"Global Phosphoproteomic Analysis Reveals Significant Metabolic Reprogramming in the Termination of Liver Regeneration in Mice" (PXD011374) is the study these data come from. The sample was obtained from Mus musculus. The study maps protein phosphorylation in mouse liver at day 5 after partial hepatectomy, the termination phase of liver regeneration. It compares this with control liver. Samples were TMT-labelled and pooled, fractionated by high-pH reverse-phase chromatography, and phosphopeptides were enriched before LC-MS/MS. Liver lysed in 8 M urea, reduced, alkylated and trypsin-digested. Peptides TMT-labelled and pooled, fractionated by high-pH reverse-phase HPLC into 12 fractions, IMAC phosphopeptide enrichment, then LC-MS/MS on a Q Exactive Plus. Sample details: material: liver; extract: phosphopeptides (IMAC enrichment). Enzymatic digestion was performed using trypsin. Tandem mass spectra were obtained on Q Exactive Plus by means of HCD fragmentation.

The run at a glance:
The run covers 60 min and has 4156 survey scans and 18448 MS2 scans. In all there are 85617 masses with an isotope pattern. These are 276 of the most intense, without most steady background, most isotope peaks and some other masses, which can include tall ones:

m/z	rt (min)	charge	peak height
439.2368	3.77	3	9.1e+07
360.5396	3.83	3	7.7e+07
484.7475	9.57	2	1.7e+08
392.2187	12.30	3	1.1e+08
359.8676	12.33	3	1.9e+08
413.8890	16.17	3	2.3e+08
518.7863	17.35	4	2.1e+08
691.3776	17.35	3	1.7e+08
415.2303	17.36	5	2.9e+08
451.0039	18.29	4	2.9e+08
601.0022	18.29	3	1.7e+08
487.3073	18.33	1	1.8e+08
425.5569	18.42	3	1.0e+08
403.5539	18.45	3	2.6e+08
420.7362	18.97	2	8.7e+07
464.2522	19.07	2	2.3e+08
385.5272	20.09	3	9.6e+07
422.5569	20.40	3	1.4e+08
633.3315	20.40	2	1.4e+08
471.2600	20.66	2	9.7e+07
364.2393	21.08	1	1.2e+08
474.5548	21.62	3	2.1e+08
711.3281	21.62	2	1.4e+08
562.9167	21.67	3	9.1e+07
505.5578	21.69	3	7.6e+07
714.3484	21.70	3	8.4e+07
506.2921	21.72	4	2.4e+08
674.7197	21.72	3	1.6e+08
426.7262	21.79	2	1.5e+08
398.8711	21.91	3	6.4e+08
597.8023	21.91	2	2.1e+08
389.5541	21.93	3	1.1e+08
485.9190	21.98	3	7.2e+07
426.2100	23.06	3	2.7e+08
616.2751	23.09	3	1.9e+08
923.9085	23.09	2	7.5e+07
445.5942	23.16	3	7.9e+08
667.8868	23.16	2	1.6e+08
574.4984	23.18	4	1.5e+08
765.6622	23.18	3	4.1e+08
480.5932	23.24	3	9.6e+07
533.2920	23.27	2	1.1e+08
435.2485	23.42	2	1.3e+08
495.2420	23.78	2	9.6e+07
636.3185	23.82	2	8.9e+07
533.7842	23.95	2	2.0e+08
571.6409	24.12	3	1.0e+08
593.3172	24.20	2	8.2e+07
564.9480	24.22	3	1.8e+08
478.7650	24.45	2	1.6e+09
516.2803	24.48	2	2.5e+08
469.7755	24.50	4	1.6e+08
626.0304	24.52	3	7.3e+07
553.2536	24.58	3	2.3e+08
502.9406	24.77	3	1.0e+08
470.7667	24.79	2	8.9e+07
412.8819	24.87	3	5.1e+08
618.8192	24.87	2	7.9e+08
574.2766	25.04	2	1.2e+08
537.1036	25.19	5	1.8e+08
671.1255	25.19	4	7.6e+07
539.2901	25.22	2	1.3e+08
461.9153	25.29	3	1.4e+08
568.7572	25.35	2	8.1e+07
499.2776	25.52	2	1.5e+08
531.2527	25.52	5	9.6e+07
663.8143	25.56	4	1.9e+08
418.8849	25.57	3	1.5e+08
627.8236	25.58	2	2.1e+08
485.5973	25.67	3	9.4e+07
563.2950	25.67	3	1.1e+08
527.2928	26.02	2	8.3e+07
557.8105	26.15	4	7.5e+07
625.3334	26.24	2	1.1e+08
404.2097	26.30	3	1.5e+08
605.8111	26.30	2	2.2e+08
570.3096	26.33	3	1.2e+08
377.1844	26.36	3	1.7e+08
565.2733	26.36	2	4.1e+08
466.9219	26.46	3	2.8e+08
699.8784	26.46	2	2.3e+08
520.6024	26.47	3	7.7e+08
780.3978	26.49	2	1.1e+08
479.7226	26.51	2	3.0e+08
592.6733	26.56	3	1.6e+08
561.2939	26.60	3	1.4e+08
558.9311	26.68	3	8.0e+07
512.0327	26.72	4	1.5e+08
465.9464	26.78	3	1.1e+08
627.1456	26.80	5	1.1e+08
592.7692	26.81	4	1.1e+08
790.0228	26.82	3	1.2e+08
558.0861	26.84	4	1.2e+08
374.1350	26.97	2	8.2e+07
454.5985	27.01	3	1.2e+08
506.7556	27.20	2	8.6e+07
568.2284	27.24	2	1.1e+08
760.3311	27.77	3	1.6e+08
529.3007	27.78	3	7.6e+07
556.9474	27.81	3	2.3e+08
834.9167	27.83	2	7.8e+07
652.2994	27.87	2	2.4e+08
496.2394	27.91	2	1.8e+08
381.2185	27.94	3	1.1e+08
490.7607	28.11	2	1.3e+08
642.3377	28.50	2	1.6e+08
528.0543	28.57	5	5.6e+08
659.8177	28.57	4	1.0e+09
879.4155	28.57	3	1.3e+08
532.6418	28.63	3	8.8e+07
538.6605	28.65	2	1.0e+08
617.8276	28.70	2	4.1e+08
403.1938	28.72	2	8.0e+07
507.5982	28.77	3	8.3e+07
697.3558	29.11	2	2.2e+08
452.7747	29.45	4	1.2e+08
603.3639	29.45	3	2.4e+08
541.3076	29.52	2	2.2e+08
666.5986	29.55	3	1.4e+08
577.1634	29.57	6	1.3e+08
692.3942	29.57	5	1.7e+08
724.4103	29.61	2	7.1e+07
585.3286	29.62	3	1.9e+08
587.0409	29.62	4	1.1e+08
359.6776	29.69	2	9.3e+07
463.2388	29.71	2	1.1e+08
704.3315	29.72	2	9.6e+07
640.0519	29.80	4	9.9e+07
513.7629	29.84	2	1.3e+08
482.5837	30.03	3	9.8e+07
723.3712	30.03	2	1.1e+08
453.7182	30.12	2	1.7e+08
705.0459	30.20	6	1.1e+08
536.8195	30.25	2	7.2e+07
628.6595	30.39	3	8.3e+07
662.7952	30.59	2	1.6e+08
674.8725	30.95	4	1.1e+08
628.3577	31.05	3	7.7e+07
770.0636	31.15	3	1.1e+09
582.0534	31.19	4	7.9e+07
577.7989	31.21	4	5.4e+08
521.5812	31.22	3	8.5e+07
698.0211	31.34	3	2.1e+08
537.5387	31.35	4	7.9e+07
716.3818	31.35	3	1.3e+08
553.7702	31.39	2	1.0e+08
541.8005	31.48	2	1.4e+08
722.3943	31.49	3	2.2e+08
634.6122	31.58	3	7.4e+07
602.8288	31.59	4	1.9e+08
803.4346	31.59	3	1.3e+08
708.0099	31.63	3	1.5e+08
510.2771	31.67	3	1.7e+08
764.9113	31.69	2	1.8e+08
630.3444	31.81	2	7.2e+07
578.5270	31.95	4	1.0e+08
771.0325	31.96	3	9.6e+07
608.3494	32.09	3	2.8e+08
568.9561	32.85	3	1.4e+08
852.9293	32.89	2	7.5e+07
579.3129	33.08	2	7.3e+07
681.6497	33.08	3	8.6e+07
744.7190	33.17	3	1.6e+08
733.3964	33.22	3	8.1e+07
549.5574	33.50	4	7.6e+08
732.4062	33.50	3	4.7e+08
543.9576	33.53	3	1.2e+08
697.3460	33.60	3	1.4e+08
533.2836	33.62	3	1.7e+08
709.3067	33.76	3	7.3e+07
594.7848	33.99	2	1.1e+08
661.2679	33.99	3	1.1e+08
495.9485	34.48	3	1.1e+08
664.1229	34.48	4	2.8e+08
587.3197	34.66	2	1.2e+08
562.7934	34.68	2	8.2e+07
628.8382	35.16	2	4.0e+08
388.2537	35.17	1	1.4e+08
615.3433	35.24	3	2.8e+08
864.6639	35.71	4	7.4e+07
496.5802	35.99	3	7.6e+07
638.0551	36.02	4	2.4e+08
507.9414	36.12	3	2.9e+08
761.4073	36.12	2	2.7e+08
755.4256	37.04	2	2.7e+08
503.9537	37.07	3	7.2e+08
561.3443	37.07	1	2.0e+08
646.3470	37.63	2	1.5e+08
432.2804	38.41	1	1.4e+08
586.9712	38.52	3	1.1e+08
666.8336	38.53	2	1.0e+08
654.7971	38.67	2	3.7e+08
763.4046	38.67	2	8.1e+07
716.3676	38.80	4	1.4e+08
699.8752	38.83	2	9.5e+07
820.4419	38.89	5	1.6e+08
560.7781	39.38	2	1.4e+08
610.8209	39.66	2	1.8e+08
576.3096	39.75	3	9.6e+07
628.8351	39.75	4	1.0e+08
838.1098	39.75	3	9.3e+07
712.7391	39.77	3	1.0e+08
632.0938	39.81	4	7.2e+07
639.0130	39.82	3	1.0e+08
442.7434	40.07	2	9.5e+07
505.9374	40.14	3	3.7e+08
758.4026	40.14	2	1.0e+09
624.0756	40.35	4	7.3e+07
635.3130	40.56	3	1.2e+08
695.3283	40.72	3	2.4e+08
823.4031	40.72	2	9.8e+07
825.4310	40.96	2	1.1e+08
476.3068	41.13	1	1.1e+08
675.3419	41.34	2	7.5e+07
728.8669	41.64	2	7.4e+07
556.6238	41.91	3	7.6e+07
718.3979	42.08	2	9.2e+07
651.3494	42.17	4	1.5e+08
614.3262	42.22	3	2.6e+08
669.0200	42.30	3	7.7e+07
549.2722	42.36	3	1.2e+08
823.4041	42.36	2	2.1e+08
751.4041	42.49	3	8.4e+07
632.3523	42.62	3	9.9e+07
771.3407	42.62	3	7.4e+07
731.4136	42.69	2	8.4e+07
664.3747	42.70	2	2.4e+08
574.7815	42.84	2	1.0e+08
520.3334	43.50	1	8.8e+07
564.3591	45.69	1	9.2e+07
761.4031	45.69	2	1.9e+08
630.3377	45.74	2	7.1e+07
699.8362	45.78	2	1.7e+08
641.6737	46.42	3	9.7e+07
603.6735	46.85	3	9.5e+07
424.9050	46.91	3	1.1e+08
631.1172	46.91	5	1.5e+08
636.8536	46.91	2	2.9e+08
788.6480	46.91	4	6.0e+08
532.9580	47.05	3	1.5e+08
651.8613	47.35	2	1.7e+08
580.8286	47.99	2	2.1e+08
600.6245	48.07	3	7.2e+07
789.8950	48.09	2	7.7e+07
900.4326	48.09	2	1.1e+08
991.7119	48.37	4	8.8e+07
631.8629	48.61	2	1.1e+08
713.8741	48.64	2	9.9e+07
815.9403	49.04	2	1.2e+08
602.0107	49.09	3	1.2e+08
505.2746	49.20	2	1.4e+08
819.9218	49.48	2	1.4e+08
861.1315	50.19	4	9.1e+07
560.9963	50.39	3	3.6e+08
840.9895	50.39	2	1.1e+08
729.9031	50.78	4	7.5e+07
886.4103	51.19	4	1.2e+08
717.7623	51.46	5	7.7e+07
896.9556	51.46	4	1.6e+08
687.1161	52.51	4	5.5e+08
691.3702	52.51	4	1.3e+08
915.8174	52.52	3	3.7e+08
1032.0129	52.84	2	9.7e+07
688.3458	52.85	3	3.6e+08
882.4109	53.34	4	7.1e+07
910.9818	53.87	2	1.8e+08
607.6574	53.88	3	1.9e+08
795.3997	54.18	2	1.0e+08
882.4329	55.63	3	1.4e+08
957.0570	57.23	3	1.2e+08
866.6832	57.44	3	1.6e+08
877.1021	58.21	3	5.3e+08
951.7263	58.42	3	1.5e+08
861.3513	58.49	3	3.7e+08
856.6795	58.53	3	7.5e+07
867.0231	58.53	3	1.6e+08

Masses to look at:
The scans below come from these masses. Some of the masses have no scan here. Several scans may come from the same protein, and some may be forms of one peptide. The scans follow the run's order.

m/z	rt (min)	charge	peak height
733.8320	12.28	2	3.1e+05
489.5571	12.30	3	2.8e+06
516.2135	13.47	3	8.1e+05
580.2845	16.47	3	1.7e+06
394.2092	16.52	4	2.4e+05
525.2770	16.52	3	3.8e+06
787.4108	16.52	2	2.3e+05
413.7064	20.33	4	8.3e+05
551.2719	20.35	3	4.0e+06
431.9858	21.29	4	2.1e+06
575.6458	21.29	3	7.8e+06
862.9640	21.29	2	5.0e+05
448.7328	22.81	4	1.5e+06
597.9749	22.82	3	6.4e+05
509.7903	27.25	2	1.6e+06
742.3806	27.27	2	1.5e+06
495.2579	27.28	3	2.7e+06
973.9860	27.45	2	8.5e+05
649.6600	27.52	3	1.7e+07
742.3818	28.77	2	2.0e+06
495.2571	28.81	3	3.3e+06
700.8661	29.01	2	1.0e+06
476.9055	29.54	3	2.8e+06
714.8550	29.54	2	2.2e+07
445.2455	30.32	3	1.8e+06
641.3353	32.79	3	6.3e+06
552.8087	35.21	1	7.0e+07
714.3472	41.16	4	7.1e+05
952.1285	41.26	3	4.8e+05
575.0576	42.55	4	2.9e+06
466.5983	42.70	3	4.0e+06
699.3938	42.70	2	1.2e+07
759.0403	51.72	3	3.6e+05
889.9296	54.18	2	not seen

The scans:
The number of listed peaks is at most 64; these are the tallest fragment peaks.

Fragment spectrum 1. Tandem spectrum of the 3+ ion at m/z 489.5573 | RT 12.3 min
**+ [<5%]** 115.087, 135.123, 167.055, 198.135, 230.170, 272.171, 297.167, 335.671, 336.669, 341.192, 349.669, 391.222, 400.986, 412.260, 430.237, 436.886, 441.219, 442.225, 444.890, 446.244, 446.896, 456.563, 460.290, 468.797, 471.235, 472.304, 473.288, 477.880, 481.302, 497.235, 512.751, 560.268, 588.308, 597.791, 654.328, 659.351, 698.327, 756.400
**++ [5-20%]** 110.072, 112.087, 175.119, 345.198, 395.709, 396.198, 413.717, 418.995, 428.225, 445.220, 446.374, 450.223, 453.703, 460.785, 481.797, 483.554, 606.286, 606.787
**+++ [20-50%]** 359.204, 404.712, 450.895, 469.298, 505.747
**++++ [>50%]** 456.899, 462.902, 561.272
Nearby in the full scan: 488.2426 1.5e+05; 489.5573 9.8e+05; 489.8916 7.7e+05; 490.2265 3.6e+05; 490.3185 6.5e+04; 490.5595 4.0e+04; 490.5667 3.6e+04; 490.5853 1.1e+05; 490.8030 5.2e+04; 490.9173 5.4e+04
Ion assignments:
110.072 Imm-H
112.087 Imm-R-NH3
175.119 y1
230.170 cleaved tag
341.192 y3-H2O
345.198 b1
349.669 b4^2
359.204 y3
404.712 y7-H3PO4^2
428.225 y4-H3PO4
446.244 b2
453.703 y7^2
456.899 prec-H3PO4^3
471.235 b6^2
483.554 prec-H2O^3
505.747 b7-H3PO4^2
512.751 y9-H3PO4^2
561.272 b3
597.791 b9-H3PO4^2
698.327 b4
Proposed sequence: [TMT6plex]-DTDHSRS[Phospho]PSR, almost certain

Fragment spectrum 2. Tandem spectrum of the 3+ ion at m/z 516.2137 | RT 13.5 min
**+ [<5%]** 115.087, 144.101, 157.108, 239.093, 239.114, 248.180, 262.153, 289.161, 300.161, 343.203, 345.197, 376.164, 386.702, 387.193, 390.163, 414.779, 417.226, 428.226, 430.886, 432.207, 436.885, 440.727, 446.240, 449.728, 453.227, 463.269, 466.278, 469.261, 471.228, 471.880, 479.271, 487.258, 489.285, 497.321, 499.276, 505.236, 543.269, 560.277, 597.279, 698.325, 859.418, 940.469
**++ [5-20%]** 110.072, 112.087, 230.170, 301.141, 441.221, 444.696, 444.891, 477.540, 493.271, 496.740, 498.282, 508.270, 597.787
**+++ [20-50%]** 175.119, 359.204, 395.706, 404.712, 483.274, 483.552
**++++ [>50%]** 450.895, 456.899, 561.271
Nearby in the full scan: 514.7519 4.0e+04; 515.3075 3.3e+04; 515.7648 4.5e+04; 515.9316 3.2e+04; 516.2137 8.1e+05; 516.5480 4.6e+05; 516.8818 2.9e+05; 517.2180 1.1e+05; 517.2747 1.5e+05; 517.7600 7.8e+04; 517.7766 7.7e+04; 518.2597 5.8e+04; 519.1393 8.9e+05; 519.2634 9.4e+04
Compared with scan 1, the neutral mass is about 79.97 Da heavier. The peaks in common include that scan's b1, b2, b3, b4, y1 and y3.
Ion assignments:
110.072 Imm-H
112.087 Imm-R-NH3
157.108 y1-H2O
175.119 y1
230.170 cleaved tag
262.153 y2
345.197 b1
359.204 y3
376.164 y6-H3PO4^2
428.226 b2-H2O
444.696 y7-H3PO4^2
446.240 b2
483.552 prec-H3PO4^3
543.269 b3-H2O
561.271 b3
698.325 b4
Proposed sequence: [TMT6plex]-DTDHS[Phospho]RS[Phospho]PSR, almost certain

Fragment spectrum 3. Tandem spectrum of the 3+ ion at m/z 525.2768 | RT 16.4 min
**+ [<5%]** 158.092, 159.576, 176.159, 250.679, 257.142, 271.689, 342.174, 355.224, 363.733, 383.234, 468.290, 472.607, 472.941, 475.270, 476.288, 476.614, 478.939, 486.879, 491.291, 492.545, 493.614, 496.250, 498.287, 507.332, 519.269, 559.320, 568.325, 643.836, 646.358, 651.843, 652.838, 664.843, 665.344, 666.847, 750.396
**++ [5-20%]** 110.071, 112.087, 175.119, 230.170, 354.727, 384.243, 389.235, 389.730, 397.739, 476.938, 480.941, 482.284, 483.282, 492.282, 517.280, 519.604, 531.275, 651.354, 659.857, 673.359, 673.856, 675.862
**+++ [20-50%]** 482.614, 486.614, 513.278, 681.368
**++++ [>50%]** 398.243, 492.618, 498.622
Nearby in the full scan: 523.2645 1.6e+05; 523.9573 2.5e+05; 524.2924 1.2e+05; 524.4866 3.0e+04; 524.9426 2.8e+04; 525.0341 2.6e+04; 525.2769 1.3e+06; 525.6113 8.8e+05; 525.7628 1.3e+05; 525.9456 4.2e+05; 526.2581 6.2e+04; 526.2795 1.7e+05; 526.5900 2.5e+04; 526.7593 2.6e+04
Ion assignments:
112.087 Imm-R-NH3
158.092 y1-NH3
175.119 y1
230.170 cleaved tag
257.142 y5^2
271.689 b2^2
342.174 y3-NH3
354.727 b4-H2O^2
363.733 b4^2
398.243 b5-H3PO4^2
482.284 b7-H3PO4^2
492.618 prec-H3PO4^3
496.250 y5-NH3
513.278 y5
519.269 prec-H2O^3
519.604 prec-NH3^3
531.275 b7^2
559.320 b9-H3PO4^2
681.368 y7
750.396 y8-H3PO4
Proposed sequence: [TMT6plex]-RRPSS[Phospho]PAPGPSR, highly likely

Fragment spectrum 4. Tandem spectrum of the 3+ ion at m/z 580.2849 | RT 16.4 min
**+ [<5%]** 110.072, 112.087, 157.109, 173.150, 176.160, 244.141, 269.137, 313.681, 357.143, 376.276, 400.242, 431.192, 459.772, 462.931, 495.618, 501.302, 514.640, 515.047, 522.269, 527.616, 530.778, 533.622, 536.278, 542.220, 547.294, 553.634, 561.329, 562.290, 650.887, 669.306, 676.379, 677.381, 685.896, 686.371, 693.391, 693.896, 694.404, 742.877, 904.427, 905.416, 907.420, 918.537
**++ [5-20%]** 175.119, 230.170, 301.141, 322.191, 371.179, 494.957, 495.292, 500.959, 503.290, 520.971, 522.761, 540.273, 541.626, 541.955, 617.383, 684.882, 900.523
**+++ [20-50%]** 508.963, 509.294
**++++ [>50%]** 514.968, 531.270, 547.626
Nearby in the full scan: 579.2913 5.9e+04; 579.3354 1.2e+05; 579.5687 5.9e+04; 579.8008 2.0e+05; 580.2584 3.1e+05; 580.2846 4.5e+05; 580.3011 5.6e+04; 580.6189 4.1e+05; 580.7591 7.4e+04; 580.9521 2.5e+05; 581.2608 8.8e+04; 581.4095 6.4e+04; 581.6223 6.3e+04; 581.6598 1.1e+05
Ion assignments: nothing assigned
Proposed sequence: not identified

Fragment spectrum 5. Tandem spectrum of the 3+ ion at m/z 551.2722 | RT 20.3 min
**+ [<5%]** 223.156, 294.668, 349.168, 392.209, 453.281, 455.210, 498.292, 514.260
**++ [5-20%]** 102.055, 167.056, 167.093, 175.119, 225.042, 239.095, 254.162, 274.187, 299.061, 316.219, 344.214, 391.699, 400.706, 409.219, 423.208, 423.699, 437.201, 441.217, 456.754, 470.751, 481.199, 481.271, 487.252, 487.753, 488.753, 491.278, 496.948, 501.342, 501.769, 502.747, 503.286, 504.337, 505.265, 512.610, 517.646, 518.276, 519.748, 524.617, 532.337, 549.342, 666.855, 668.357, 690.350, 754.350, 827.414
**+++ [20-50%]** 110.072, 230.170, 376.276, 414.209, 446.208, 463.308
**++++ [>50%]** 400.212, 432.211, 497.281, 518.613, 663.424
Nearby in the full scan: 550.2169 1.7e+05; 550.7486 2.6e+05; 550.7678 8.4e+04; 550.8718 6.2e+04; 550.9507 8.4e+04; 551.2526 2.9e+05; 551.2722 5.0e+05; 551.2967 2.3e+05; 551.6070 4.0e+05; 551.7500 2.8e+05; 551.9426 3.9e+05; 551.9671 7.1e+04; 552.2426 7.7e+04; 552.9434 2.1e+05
Ion assignments:
110.072 Imm-H
223.156 y2-H2O^2
230.170 cleaved tag
316.219 a1
344.214 b1
349.168 b4-H3PO4^2
376.276 y1
446.208 b6-H3PO4^2
453.281 a2
455.210 M[Oxidation]GHI internal
463.308 y2
481.271 b2
502.747 b7-H3PO4^2
518.613 prec-H3PO4^3
663.424 y4
754.350 b5-H3PO4
Proposed sequence: [TMT6plex]-NHS[Phospho]M[Oxidation]GHISSK[TMT6plex], almost certain

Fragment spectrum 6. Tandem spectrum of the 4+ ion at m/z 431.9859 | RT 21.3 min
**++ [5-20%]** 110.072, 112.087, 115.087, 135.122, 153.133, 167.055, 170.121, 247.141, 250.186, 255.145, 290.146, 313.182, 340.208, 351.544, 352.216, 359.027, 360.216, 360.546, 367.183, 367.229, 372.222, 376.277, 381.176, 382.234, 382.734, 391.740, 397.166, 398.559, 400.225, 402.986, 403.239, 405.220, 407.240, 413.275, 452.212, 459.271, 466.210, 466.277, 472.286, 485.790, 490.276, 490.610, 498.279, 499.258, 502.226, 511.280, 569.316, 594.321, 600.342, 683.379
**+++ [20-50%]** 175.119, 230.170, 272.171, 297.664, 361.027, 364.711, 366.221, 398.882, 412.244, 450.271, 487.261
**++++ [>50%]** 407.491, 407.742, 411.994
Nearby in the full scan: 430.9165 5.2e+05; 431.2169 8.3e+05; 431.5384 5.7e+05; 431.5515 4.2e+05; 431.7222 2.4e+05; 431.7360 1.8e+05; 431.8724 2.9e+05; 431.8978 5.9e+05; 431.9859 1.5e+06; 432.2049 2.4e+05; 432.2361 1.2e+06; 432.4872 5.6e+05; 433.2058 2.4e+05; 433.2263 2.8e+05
Ion assignments:
112.087 Imm-R-NH3
175.119 y1
230.170 cleaved tag
255.145 y2-NH3
272.171 y2
364.711 y7^2
407.491 prec-H3PO4^4
407.742 prec-H3PO4^4 M+1
450.271 b5-H3PO4^2
485.790 b6-H3PO4^2
498.279 y4-NH3
499.258 b5^2
569.316 y5-NH3
600.342 b9-H3PO4^2
Proposed sequence: [TMT6plex]-K[TMT6plex]AGS[Phospho]DAAASRPR, highly likely

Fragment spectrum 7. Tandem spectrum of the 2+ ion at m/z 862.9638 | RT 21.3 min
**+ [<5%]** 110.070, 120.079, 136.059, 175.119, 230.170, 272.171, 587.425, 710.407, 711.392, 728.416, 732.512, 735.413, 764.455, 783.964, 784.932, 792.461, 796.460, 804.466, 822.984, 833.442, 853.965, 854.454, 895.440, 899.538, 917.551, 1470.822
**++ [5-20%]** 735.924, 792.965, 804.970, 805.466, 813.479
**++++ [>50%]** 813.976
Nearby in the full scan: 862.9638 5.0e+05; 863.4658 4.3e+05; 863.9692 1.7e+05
Ion assignments:
175.119 y1
230.170 cleaved tag
272.171 y2
587.425 b1
710.407 y7-H2O
711.392 y7-NH3
728.416 y7
813.976 prec-H3PO4^2
853.965 prec-H2O^2
854.454 prec-NH3^2
899.538 b5-H3PO4
Proposed sequence: [TMT6plex]-K[TMT6plex]AGS[Phospho]DAAASRPR, highly likely

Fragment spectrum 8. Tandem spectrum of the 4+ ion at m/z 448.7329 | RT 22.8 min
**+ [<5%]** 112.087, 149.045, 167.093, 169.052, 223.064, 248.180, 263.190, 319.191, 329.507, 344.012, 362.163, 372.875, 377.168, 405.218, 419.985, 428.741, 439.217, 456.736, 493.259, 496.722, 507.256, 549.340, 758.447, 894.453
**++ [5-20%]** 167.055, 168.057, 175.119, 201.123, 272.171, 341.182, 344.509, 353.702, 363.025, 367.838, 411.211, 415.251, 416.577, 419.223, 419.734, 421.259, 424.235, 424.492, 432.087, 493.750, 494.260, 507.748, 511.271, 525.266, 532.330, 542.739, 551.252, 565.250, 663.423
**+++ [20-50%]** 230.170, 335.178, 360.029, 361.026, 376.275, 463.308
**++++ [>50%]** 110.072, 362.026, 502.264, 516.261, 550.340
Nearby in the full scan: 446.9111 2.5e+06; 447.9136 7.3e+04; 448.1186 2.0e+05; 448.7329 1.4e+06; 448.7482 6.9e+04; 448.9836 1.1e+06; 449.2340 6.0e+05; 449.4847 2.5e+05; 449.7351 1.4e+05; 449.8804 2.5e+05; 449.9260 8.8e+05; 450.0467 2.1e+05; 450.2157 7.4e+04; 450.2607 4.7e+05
Compared with scan 5, the neutral mass is about 140.11 Da heavier. Recurring here: scan 5's y1, y2 and y4.
Ion assignments:
110.072 Imm-H
112.087 Imm-R-NH3
230.170 cleaved tag
319.191 b3^2
353.702 b4-H3PO4^2
376.275 y1
377.168 b7^3
419.223 b5-H3PO4^2
424.235 prec-H3PO4^4
463.308 y2
496.722 b6^2
516.261 b7-H3PO4^2
532.330 y3-H2O
550.340 y3
565.250 b7^2
663.423 y4
894.453 b6-H3PO4
Proposed sequence: [TMT6plex]-RNHS[Phospho]MGHISSK[TMT6plex], almost certain

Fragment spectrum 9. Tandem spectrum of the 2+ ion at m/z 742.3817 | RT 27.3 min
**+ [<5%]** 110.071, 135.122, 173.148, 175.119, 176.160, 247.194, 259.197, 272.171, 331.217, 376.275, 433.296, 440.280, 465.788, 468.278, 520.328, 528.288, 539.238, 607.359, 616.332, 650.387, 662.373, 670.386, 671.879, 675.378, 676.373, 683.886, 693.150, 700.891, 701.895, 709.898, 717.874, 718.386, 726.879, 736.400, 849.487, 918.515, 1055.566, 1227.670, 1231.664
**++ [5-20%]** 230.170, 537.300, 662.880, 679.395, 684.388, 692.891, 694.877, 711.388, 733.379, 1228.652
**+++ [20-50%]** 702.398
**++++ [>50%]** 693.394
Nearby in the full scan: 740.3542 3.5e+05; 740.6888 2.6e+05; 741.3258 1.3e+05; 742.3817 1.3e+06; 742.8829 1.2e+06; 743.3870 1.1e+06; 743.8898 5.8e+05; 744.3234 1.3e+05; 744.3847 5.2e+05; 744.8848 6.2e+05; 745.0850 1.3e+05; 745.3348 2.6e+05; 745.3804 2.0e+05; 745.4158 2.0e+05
Ion assignments:
110.071 Imm-H
230.170 cleaved tag
331.217 b1
376.275 y1
433.296 y2
440.280 a2
468.278 b2
520.328 y3
528.288 y8-H3PO4^2
537.300 b3-H3PO4
607.359 y4
650.387 b4-H3PO4
693.394 prec-H3PO4^2
718.386 y5-H2O
733.379 prec-H2O^2
736.400 y5
849.487 y6
918.515 y7-H3PO4
1055.566 y8-H3PO4
Proposed sequence: [TMT6plex]-THS[Phospho]IESSGK[TMT6plex], almost certain

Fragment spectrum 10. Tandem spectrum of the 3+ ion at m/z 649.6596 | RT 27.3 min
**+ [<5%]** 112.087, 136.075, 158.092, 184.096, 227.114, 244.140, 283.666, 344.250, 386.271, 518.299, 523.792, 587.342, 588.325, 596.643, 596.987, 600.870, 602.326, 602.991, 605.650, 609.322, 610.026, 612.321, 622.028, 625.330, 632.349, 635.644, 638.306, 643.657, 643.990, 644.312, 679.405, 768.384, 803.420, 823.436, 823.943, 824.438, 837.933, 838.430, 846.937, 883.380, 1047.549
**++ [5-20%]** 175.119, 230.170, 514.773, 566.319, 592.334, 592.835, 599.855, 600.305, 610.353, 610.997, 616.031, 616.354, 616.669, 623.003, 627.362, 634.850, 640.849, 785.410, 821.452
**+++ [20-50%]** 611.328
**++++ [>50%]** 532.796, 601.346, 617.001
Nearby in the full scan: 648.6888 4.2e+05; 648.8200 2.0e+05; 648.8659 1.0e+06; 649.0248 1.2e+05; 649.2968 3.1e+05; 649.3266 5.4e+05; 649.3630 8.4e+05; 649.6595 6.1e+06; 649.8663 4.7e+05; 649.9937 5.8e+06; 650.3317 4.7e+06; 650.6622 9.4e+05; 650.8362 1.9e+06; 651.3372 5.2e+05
Ion assignments:
112.087 Imm-R-NH3
136.075 Imm-Y
158.092 y1-NH3
175.119 y1
230.170 cleaved tag
244.140 SR internal
386.271 b1
514.773 b7-H3PO4^2
523.792 y9-H2O^2
532.796 y9^2
587.342 b3
617.001 prec-H3PO4^3
625.330 y5
643.657 prec-H2O^3
643.990 prec-NH3^3
785.410 b5-H3PO4
821.452 y7
883.380 b5
1047.549 y9-NH3
Proposed sequence: [TMT6plex]-RNST[Phospho]DSRPVSVTYR, about even; else [TMT6plex]-RNS[Phospho]TDSRPVSVTYR, less likely; else [TMT6plex]-RNSTDS[Phospho]RPVSVTYR, less likely
Same sequence; the site is what is uncertain.

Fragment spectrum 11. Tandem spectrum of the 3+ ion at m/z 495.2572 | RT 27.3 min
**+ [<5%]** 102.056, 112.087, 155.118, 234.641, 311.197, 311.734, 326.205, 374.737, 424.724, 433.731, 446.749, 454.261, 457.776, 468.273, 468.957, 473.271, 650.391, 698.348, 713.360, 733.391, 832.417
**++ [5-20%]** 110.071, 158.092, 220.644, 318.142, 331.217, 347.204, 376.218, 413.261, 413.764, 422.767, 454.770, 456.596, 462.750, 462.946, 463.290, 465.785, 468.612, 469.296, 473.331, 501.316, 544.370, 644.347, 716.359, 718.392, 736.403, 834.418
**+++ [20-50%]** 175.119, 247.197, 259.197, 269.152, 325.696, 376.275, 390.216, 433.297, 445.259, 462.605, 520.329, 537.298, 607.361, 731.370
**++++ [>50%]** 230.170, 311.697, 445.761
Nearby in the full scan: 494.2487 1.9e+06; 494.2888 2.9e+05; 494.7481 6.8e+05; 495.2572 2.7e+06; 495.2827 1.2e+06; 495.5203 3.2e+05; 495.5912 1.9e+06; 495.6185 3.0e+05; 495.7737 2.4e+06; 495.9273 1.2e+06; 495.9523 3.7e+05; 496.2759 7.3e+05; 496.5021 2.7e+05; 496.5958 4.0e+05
The same neutral mass as scan 9, in a different charge state and at about the same time. The peaks in common include scan 9's b1, b2, y1, y2, y3, y4 and y5.
Ion assignments:
102.056 Imm-E
110.071 Imm-H
230.170 cleaved tag
234.641 b2^2
269.152 b3-H3PO4^2
318.142 b3^2
325.696 b4-H3PO4^2
331.217 b1
376.275 y1
390.216 b5-H3PO4^2
433.297 y2
433.731 b6-H3PO4^2
468.273 b2
520.329 y3
537.298 b3-H3PO4
607.361 y4
718.392 y5-H2O
736.403 y5
Proposed sequence: [TMT6plex]-THS[Phospho]IESSGK[TMT6plex], almost certain

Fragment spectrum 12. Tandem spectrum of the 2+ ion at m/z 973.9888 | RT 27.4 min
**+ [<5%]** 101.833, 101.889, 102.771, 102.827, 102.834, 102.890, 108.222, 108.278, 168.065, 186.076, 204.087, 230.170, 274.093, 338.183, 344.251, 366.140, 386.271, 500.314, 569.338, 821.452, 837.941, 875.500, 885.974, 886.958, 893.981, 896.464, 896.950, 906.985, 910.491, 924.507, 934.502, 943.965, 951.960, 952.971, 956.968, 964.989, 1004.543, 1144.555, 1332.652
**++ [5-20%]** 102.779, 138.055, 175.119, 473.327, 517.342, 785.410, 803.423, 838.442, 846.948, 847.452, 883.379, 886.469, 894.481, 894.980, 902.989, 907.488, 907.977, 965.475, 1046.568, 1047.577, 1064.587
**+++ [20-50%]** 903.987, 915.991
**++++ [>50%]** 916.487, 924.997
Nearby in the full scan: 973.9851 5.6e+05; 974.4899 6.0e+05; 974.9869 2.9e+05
Ion assignments:
175.119 y1
230.170 cleaved tag
338.183 y2
386.271 b1
500.314 b2
569.338 b3-H3PO4
785.410 b5-H3PO4
821.452 y7
837.941 b13-H3PO4^2
838.442 b13-H3PO4^2 M+1
883.379 b5
924.997 prec-H3PO4^2
964.989 prec-H2O^2
965.475 prec-NH3^2
1046.568 y9-H2O
1047.577 y9-H2O M+1
1064.587 y9
Proposed sequence: [TMT6plex]-RNS[Phospho]TDSRPVSVTYR, about even; else [TMT6plex]-RNSTDS[Phospho]RPVSVTYR, less likely; else [TMT6plex]-RNST[Phospho]DSRPVSVTYR, less likely
Same sequence; the site is what is uncertain.

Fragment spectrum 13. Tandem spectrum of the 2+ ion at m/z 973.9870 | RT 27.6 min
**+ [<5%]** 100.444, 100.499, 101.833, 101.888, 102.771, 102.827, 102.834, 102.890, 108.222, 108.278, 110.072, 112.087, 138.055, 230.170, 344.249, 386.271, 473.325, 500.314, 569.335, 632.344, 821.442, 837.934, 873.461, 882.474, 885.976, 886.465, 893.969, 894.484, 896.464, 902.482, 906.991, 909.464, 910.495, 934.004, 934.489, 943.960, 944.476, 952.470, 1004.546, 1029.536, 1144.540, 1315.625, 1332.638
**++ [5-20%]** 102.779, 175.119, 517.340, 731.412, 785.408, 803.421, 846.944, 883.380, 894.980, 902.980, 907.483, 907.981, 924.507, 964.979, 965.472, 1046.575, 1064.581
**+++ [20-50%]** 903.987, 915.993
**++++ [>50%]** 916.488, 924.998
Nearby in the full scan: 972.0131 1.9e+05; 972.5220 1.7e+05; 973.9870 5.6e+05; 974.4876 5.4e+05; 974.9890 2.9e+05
Ion assignments:
112.087 Imm-R-NH3
175.119 y1
230.170 cleaved tag
386.271 b1
500.314 b2
569.335 b3-H3PO4
785.408 b5-H3PO4
821.442 y7
837.934 b13-H3PO4^2
883.380 b5
924.998 prec-H3PO4^2
964.979 prec-H2O^2
965.472 prec-NH3^2
1046.575 y9-H2O
1064.581 y9
Proposed sequence: [TMT6plex]-RNS[Phospho]TDSRPVSVTYR, less likely; else [TMT6plex]-RNSTDSRPVS[Phospho]VTYR, less likely; else [TMT6plex]-RNSTDS[Phospho]RPVSVTYR, less likely; else [TMT6plex]-RNSTDSRPVSVT[Phospho]YR, less likely
Same sequence; the site is what is uncertain.

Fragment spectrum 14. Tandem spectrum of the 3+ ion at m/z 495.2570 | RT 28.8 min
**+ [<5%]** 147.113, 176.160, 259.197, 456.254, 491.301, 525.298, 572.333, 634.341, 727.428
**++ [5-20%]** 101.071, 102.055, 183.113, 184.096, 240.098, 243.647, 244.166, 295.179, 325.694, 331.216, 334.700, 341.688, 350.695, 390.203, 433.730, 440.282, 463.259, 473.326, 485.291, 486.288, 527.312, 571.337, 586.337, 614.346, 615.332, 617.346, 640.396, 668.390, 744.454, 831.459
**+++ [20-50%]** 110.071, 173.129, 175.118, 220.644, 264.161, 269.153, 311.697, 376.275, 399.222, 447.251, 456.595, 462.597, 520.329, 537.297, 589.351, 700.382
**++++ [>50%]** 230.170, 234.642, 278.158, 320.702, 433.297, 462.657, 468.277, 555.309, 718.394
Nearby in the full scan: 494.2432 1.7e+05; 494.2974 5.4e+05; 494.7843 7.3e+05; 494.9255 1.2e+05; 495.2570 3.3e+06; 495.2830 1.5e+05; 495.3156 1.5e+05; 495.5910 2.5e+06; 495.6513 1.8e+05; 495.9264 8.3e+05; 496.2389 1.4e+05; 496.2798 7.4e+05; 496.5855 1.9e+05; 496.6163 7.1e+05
Same neutral mass as scan 9, in a different charge state, but 2 min later. A modification may sit on another residue here, which would move the fragments between the two sites. The peaks in common include that scan's b1, b2, y1, y2 and y3.
Ion assignments:
102.055 Imm-E
110.071 Imm-H
230.170 cleaved tag
234.642 b2^2
269.153 b3-H2O^2
278.158 b3^2
295.179 y4-H3PO4^2
325.694 b4-H2O^2
331.216 b1
334.700 b4^2
376.275 y1
399.222 b5^2
433.297 y2
433.730 b6-H3PO4^2
440.282 a2
462.597 prec-H3PO4^3
468.277 b2
520.329 y3
527.312 a3
537.297 b3-H2O
555.309 b3
589.351 y4-H3PO4
640.396 a4
668.390 b4
718.394 y5-H3PO4
Proposed sequence: [TMT6plex]-THSIES[Phospho]SGK[TMT6plex], highly likely

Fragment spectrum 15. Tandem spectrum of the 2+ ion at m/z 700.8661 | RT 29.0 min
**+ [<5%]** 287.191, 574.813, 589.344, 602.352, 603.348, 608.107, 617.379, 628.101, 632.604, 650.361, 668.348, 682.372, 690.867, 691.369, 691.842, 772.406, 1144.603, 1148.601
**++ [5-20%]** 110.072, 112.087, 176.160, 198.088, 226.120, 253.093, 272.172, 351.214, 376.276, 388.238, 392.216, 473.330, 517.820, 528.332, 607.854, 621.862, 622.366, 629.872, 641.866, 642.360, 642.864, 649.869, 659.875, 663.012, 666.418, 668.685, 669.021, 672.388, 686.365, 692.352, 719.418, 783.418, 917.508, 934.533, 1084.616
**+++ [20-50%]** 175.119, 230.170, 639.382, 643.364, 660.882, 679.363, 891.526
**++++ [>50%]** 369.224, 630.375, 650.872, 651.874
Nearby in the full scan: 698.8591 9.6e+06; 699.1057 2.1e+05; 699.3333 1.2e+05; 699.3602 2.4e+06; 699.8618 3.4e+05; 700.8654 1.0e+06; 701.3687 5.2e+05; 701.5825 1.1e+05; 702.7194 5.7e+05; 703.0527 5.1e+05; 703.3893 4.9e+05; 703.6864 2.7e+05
Ion assignments: nothing assigned
Proposed sequence: no reliable match

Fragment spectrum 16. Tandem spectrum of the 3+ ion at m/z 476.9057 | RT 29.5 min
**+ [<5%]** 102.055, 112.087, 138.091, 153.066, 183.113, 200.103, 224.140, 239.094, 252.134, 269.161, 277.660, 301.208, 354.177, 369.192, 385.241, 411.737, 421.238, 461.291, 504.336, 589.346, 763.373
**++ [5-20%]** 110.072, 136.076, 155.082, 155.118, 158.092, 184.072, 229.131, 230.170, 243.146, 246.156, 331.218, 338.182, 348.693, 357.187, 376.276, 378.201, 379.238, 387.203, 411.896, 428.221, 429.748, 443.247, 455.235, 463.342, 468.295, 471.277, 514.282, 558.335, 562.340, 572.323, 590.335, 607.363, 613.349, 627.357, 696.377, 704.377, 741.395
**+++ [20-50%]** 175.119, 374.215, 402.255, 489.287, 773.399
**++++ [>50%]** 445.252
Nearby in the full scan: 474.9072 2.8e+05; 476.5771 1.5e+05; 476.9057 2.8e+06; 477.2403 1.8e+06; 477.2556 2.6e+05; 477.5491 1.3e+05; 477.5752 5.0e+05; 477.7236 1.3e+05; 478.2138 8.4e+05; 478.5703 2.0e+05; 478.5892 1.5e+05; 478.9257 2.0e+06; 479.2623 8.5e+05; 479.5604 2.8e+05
Ion assignments:
112.087 Imm-R-NH3
158.092 y1-NH3
175.119 y1
200.103 AQ internal
229.131 y2-NH3
230.170 cleaved tag
246.156 y2
331.218 b1
357.187 y3-NH3
374.215 y3
402.255 b2
428.221 y4-NH3
445.252 y4
461.291 a3
471.277 b3-H2O
489.287 b3
558.335 y5
562.340 a4
572.323 b4-H2O
590.335 b4
627.357 y6-H3PO4
704.377 b5
741.395 y7-H3PO4
773.399 b6-H3PO4
Proposed sequence: [TMT6plex]-TASTNS[Phospho]IAQAR, almost certain

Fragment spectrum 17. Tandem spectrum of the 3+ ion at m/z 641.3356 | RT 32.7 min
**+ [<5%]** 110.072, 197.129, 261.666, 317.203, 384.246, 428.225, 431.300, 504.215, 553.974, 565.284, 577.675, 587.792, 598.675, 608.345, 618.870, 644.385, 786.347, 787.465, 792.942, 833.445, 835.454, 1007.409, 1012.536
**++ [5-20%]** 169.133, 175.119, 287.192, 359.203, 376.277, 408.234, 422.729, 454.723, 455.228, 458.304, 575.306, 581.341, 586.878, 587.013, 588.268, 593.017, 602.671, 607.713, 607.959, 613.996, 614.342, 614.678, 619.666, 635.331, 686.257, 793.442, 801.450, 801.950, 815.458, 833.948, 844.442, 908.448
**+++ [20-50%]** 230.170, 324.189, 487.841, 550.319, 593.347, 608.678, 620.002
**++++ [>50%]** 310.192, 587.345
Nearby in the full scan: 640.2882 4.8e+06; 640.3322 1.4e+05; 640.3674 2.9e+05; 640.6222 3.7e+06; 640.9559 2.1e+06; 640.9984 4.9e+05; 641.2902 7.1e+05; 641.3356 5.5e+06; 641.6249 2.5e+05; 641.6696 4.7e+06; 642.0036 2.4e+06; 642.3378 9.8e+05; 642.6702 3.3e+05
Ion assignments:
230.170 cleaved tag
317.203 b1
376.277 y1
431.300 y3^2
487.841 y4^2
586.878 y6-CH4SO^2
608.678 prec-H3PO4^3
618.870 y6^2
620.002 prec-CH4SO^3
635.331 prec-H2O^3
686.257 b4
Proposed sequence: [TMT6plex]-SS[Phospho]SDM[Oxidation]DLQK[TMT6plex]K[TMT6plex], about even; else [TMT6plex]-SSS[Phospho]DM[Oxidation]DLQK[TMT6plex]K[TMT6plex], less likely
Same sequence; the site is what is uncertain.

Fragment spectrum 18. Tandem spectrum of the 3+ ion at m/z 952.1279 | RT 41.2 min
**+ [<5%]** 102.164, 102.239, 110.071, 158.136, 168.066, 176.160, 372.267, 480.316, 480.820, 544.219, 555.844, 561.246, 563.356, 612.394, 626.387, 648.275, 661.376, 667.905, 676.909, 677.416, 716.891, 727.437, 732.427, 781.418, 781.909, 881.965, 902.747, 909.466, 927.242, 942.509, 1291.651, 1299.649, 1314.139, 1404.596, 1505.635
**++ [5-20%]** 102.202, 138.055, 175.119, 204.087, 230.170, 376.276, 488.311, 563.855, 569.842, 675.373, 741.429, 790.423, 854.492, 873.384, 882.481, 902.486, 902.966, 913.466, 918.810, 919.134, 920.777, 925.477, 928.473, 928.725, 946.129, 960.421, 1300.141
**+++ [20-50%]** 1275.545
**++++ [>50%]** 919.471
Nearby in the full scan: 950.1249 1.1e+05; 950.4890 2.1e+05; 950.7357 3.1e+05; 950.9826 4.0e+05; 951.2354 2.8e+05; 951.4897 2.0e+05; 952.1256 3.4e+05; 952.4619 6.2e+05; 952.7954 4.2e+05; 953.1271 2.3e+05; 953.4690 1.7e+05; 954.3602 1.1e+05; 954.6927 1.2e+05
Ion assignments:
175.119 y1
230.170 cleaved tag
372.267 b2^2
488.311 b4-H3PO4^2
544.219 y4-NH3
561.246 y4
569.842 b5-H3PO4^2
626.387 b6-H3PO4^2
648.275 y5
675.373 b6^2
676.909 b7-H3PO4^2
677.416 b7-H3PO4^2 M+1
716.891 b7-H2O^2
741.429 b8-H3PO4^2
781.418 b8-H2O^2
781.909 b8-NH3^2
790.423 b8^2
873.384 y7
919.471 prec-H3PO4^3
942.509 b12-H3PO4^2
946.129 prec-H2O^3
960.421 y8
1275.545 y11
1291.651 b18-H3PO4^2
1404.596 y12
1505.635 y13
Proposed sequence: [TMT6plex]-K[TMT6plex]RYS[Phospho]YLTEPSMSPQSPC[Carbamidomethyl]ER, almost certain

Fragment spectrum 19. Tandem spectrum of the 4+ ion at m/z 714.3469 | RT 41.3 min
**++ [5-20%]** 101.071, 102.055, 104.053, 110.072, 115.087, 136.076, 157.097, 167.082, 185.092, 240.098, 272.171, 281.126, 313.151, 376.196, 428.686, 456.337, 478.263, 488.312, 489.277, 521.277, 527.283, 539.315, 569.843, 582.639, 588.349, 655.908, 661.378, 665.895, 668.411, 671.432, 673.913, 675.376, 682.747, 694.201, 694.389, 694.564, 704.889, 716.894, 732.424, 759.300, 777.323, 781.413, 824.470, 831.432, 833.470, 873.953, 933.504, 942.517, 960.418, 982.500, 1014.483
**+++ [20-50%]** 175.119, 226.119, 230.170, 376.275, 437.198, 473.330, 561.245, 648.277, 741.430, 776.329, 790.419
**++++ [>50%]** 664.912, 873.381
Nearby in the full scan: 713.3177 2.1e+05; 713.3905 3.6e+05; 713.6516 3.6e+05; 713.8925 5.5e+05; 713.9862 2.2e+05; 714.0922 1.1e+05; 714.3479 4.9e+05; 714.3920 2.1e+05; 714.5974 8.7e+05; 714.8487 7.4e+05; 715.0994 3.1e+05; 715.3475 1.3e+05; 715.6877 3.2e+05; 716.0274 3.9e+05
The same neutral mass as scan 18, at another charge and at about the same time. Recurring here: scan 18's b6^2, b8^2, y1, y4, y5, y7 and y8.
Ion assignments:
101.071 Imm-Q
102.055 Imm-E
104.053 Imm-M
136.076 Imm-Y
157.097 PS-CO internal
167.082 PS-H2O internal
175.119 y1
185.092 PS internal
226.119 PQ internal
230.170 cleaved tag
281.126 y4^2
313.151 SPQ internal
428.686 y7-NH3^2
437.198 y7^2
488.312 b4-H3PO4^2
527.283 b8^3
561.245 y4
569.843 b5-H3PO4^2
648.277 y5
675.376 b6^2
716.894 b7-H2O^2
741.430 b8-H3PO4^2
776.329 y6
781.413 b8-H2O^2
790.419 b8^2
833.470 b10-H3PO4^2
873.381 y7
873.953 b10-NH3^2
942.517 b12-H3PO4^2
960.418 y8
982.500 b12-H2O^2
Proposed sequence: [TMT6plex]-K[TMT6plex]RYS[Phospho]YLTEPSMSPQSPC[Carbamidomethyl]ER, almost certain

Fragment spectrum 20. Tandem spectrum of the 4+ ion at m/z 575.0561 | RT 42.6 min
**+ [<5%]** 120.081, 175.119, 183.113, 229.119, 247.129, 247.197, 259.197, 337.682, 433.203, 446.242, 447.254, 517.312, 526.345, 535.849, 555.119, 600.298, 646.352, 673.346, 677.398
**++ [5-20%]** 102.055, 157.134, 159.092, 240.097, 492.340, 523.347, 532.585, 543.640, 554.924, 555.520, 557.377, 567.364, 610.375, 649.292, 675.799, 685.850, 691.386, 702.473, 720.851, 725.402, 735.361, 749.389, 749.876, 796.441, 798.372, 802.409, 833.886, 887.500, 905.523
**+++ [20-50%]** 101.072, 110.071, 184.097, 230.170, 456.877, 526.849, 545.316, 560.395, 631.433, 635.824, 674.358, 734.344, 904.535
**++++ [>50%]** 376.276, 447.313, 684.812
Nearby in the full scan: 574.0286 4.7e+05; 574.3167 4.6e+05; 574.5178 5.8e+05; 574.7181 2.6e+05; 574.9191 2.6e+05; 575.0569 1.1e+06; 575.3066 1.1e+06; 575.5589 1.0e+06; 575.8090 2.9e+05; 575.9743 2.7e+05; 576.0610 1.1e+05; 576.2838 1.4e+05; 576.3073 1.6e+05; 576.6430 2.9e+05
Ion assignments:
101.072 Imm-Q
102.055 Imm-E
110.071 Imm-H
230.170 cleaved tag
376.276 y1
447.313 y2
456.877 b9^3
532.585 b11^3
560.395 y3
600.298 b8-H3PO4^2
631.433 y4
635.824 b9-H3PO4^2
649.292 b8^2
675.799 b9-H2O^2
684.812 b9^2
702.473 y5
734.344 b10^2
749.389 b11-H3PO4^2
798.372 b11^2
833.886 b12^2
Proposed sequence: [TMT6plex]-YRS[Phospho]DVHTEAVQAALAK[TMT6plex], about even; else [TMT6plex]-YRSDVHT[Phospho]EAVQAALAK[TMT6plex], about even
Same sequence; the site is what is uncertain.

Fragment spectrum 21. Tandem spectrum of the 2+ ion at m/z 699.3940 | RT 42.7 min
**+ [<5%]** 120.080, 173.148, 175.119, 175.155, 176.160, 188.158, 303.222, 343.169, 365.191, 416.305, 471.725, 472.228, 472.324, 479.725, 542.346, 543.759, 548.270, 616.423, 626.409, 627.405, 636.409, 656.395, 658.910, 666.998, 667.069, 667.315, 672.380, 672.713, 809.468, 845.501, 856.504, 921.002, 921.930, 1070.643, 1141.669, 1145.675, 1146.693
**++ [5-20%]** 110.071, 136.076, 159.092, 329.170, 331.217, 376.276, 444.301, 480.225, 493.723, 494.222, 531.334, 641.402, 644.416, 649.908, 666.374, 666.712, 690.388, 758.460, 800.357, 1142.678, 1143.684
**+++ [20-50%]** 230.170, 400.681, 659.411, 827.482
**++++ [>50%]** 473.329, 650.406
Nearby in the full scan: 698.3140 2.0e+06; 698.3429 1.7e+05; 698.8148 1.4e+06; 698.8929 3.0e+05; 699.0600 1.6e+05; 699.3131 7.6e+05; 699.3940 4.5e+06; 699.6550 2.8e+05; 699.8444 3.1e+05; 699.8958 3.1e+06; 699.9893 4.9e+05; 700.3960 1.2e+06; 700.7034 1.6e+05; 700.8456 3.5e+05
Ion assignments:
230.170 cleaved tag
303.222 a1
331.217 b1
376.276 y1
416.305 a2
444.301 b2
473.329 y2
531.334 b3
542.346 y3-H3PO4
616.423 a4
626.409 b4-H2O
644.416 b4
650.406 prec-H3PO4^2
656.395 y4-H3PO4
690.388 prec-H2O^2
758.460 b5
827.482 b6-H3PO4
856.504 y6-H3PO4
Proposed sequence: [TMT6plex]-TISINS[Phospho]PK[TMT6plex], almost certain

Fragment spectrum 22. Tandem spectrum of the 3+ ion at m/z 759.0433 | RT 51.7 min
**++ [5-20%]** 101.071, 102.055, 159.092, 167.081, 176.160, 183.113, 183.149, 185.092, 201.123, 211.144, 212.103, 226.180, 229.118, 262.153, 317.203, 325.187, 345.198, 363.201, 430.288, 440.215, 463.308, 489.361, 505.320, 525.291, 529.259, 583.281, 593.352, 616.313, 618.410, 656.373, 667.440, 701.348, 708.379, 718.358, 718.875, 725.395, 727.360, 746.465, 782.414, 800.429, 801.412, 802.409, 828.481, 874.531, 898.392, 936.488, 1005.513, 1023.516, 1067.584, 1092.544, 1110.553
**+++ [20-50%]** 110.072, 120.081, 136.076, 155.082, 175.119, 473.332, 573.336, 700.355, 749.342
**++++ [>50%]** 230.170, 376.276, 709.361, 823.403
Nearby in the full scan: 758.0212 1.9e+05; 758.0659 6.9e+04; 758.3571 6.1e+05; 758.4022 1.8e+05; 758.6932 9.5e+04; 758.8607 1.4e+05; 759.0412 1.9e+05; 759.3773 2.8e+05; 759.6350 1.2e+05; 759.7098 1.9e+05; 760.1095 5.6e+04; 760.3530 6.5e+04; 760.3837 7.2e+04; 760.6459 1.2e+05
Ion assignments:
136.076 Imm-Y
175.119 y1
230.170 cleaved tag
262.153 y2
317.203 b1
325.187 PGLG internal
363.201 y3
430.288 b2
573.336 y5
583.281 y11^2
593.352 b3
656.373 y6-H3PO4
708.379 b4
800.429 y8-H3PO4
823.403 b5
936.488 b6
1005.513 b7-H2O
1023.516 b7
1067.584 y11-H3PO4
1092.544 b8-H2O
1110.553 b8
Proposed sequence: [TMT6plex]-SIYDDISSPGLGST[Phospho]PLTSR, highly likely; else [TMT6plex]-SIYDDISSPGLGS[Phospho]TPLTSR, less likely
Same sequence; the site is what is uncertain.

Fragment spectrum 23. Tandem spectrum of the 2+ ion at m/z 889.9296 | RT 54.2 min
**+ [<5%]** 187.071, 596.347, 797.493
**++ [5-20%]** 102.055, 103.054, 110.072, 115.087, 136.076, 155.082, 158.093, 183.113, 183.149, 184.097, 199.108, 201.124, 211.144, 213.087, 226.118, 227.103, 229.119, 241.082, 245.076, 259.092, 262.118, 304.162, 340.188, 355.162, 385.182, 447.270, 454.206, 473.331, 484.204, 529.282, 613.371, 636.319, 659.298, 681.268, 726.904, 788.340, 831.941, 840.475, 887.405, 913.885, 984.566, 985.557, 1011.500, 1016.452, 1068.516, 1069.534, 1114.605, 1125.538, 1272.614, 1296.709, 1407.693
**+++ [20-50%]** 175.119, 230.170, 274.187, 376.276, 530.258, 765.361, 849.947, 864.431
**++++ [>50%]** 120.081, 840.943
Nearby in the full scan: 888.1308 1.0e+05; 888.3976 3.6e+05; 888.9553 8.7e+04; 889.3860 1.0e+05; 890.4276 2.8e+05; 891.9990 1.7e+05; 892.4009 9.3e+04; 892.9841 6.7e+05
Ion assignments:
102.055 Imm-E
158.093 y1-NH3
175.119 y1
274.187 y2
340.188 PLE internal
385.182 b3
454.206 b4-H3PO4
596.347 y5-NH3
613.371 y5
726.904 y13-H3PO4^2
797.493 y7
840.943 prec-H3PO4^2
985.557 y9
1068.516 b10-H3PO4
1114.605 y10
1296.709 y12-H3PO4
1407.693 b13-H3PO4
Proposed sequence: [Acetyl]-ADRS[Phospho]LEGMALPLEVR, almost certain

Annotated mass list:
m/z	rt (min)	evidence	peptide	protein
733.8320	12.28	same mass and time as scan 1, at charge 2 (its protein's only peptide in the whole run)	[TMT6plex]-DTDHSRS[Phospho]PSR	Srsf4 (rests on one peptide)
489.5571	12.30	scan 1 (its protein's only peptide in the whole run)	[TMT6plex]-DTDHSRS[Phospho]PSR	Srsf4 (rests on one peptide)
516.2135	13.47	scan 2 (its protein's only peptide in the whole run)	[TMT6plex]-DTDHS[Phospho]RS[Phospho]PSR	Srsf4 (rests on one peptide)
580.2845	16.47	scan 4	unassigned	-
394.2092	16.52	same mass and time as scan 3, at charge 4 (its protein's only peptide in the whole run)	[TMT6plex]-RRPSS[Phospho]PAPGPSR	Cenpa (rests on one peptide)
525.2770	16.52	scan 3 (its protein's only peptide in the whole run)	[TMT6plex]-RRPSS[Phospho]PAPGPSR	Cenpa (rests on one peptide)
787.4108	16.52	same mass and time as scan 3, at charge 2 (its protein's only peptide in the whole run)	[TMT6plex]-RRPSS[Phospho]PAPGPSR	Cenpa (rests on one peptide)
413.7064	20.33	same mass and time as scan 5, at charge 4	[TMT6plex]-NHS[Phospho]M[Oxidation]GHISSK[TMT6plex]	Wdr20
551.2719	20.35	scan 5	[TMT6plex]-NHS[Phospho]M[Oxidation]GHISSK[TMT6plex]	Wdr20
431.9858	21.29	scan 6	[TMT6plex]-K[TMT6plex]AGS[Phospho]DAAASRPR	Rpl6
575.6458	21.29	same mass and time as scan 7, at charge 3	[TMT6plex]-K[TMT6plex]AGS[Phospho]DAAASRPR	Rpl6
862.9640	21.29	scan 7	[TMT6plex]-K[TMT6plex]AGS[Phospho]DAAASRPR	Rpl6
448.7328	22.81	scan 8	[TMT6plex]-RNHS[Phospho]MGHISSK[TMT6plex]	Wdr20
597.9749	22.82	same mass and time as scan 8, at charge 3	[TMT6plex]-RNHS[Phospho]MGHISSK[TMT6plex]	Wdr20
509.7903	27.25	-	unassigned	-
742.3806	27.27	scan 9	[TMT6plex]-THS[Phospho]IESSGK[TMT6plex]	Map2k4
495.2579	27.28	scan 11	[TMT6plex]-THS[Phospho]IESSGK[TMT6plex]	Map2k4
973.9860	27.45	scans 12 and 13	[TMT6plex]-RNS[Phospho]TDSRPVSVTYR (site uncertain)	Wdr20
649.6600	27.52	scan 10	[TMT6plex]-RNST[Phospho]DSRPVSVTYR (site uncertain)	Wdr20
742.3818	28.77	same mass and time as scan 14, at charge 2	[TMT6plex]-THSIES[Phospho]SGK[TMT6plex]	Map2k4
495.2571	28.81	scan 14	[TMT6plex]-THSIES[Phospho]SGK[TMT6plex]	Map2k4
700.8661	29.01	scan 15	unassigned	-
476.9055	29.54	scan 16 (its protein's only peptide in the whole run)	[TMT6plex]-TASTNS[Phospho]IAQAR	Gng12 (rests on one peptide)
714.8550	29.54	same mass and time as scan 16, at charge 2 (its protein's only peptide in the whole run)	[TMT6plex]-TASTNS[Phospho]IAQAR	Gng12 (rests on one peptide)
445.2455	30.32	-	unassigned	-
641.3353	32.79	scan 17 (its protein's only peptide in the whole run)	[TMT6plex]-SS[Phospho]SDM[Oxidation]DLQK[TMT6plex]K[TMT6plex] (site uncertain)	Sh3d19 (rests on one peptide)
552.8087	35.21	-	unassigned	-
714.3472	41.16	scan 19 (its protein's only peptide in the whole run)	[TMT6plex]-K[TMT6plex]RYS[Phospho]YLTEPSMSPQSPC[Carbamidomethyl]ER	Ank3 (rests on one peptide)
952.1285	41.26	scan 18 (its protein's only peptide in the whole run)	[TMT6plex]-K[TMT6plex]RYS[Phospho]YLTEPSMSPQSPC[Carbamidomethyl]ER	Ank3 (rests on one peptide)
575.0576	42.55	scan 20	[TMT6plex]-YRS[Phospho]DVHTEAVQAALAK[TMT6plex] (site uncertain)	Dip2c
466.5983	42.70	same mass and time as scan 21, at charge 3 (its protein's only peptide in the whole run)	[TMT6plex]-TISINS[Phospho]PK[TMT6plex]	Phrf1 (rests on one peptide)
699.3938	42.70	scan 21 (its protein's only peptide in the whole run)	[TMT6plex]-TISINS[Phospho]PK[TMT6plex]	Phrf1 (rests on one peptide)
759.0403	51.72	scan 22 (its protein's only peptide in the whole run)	[TMT6plex]-SIYDDISSPGLGST[Phospho]PLTSR (site uncertain)	Nup35 (rests on one peptide)
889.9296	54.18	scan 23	[Acetyl]-ADRS[Phospho]LEGMALPLEVR	Dip2c

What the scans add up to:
- Scans 5, 8, 10, 12 and 13: 3 peptides of WD repeat-containing protein 20 (Wdr20, Q3UWE6). These scans cover residues 355-368 and 480-490 of its 569 residues.
- Scans 20 and 23: 2 peptides of Disco interacting protein 2 homolog C (Dip2c, E9PWR4). These scans cover residues 2-16 and 87-102 of its 1557 residues.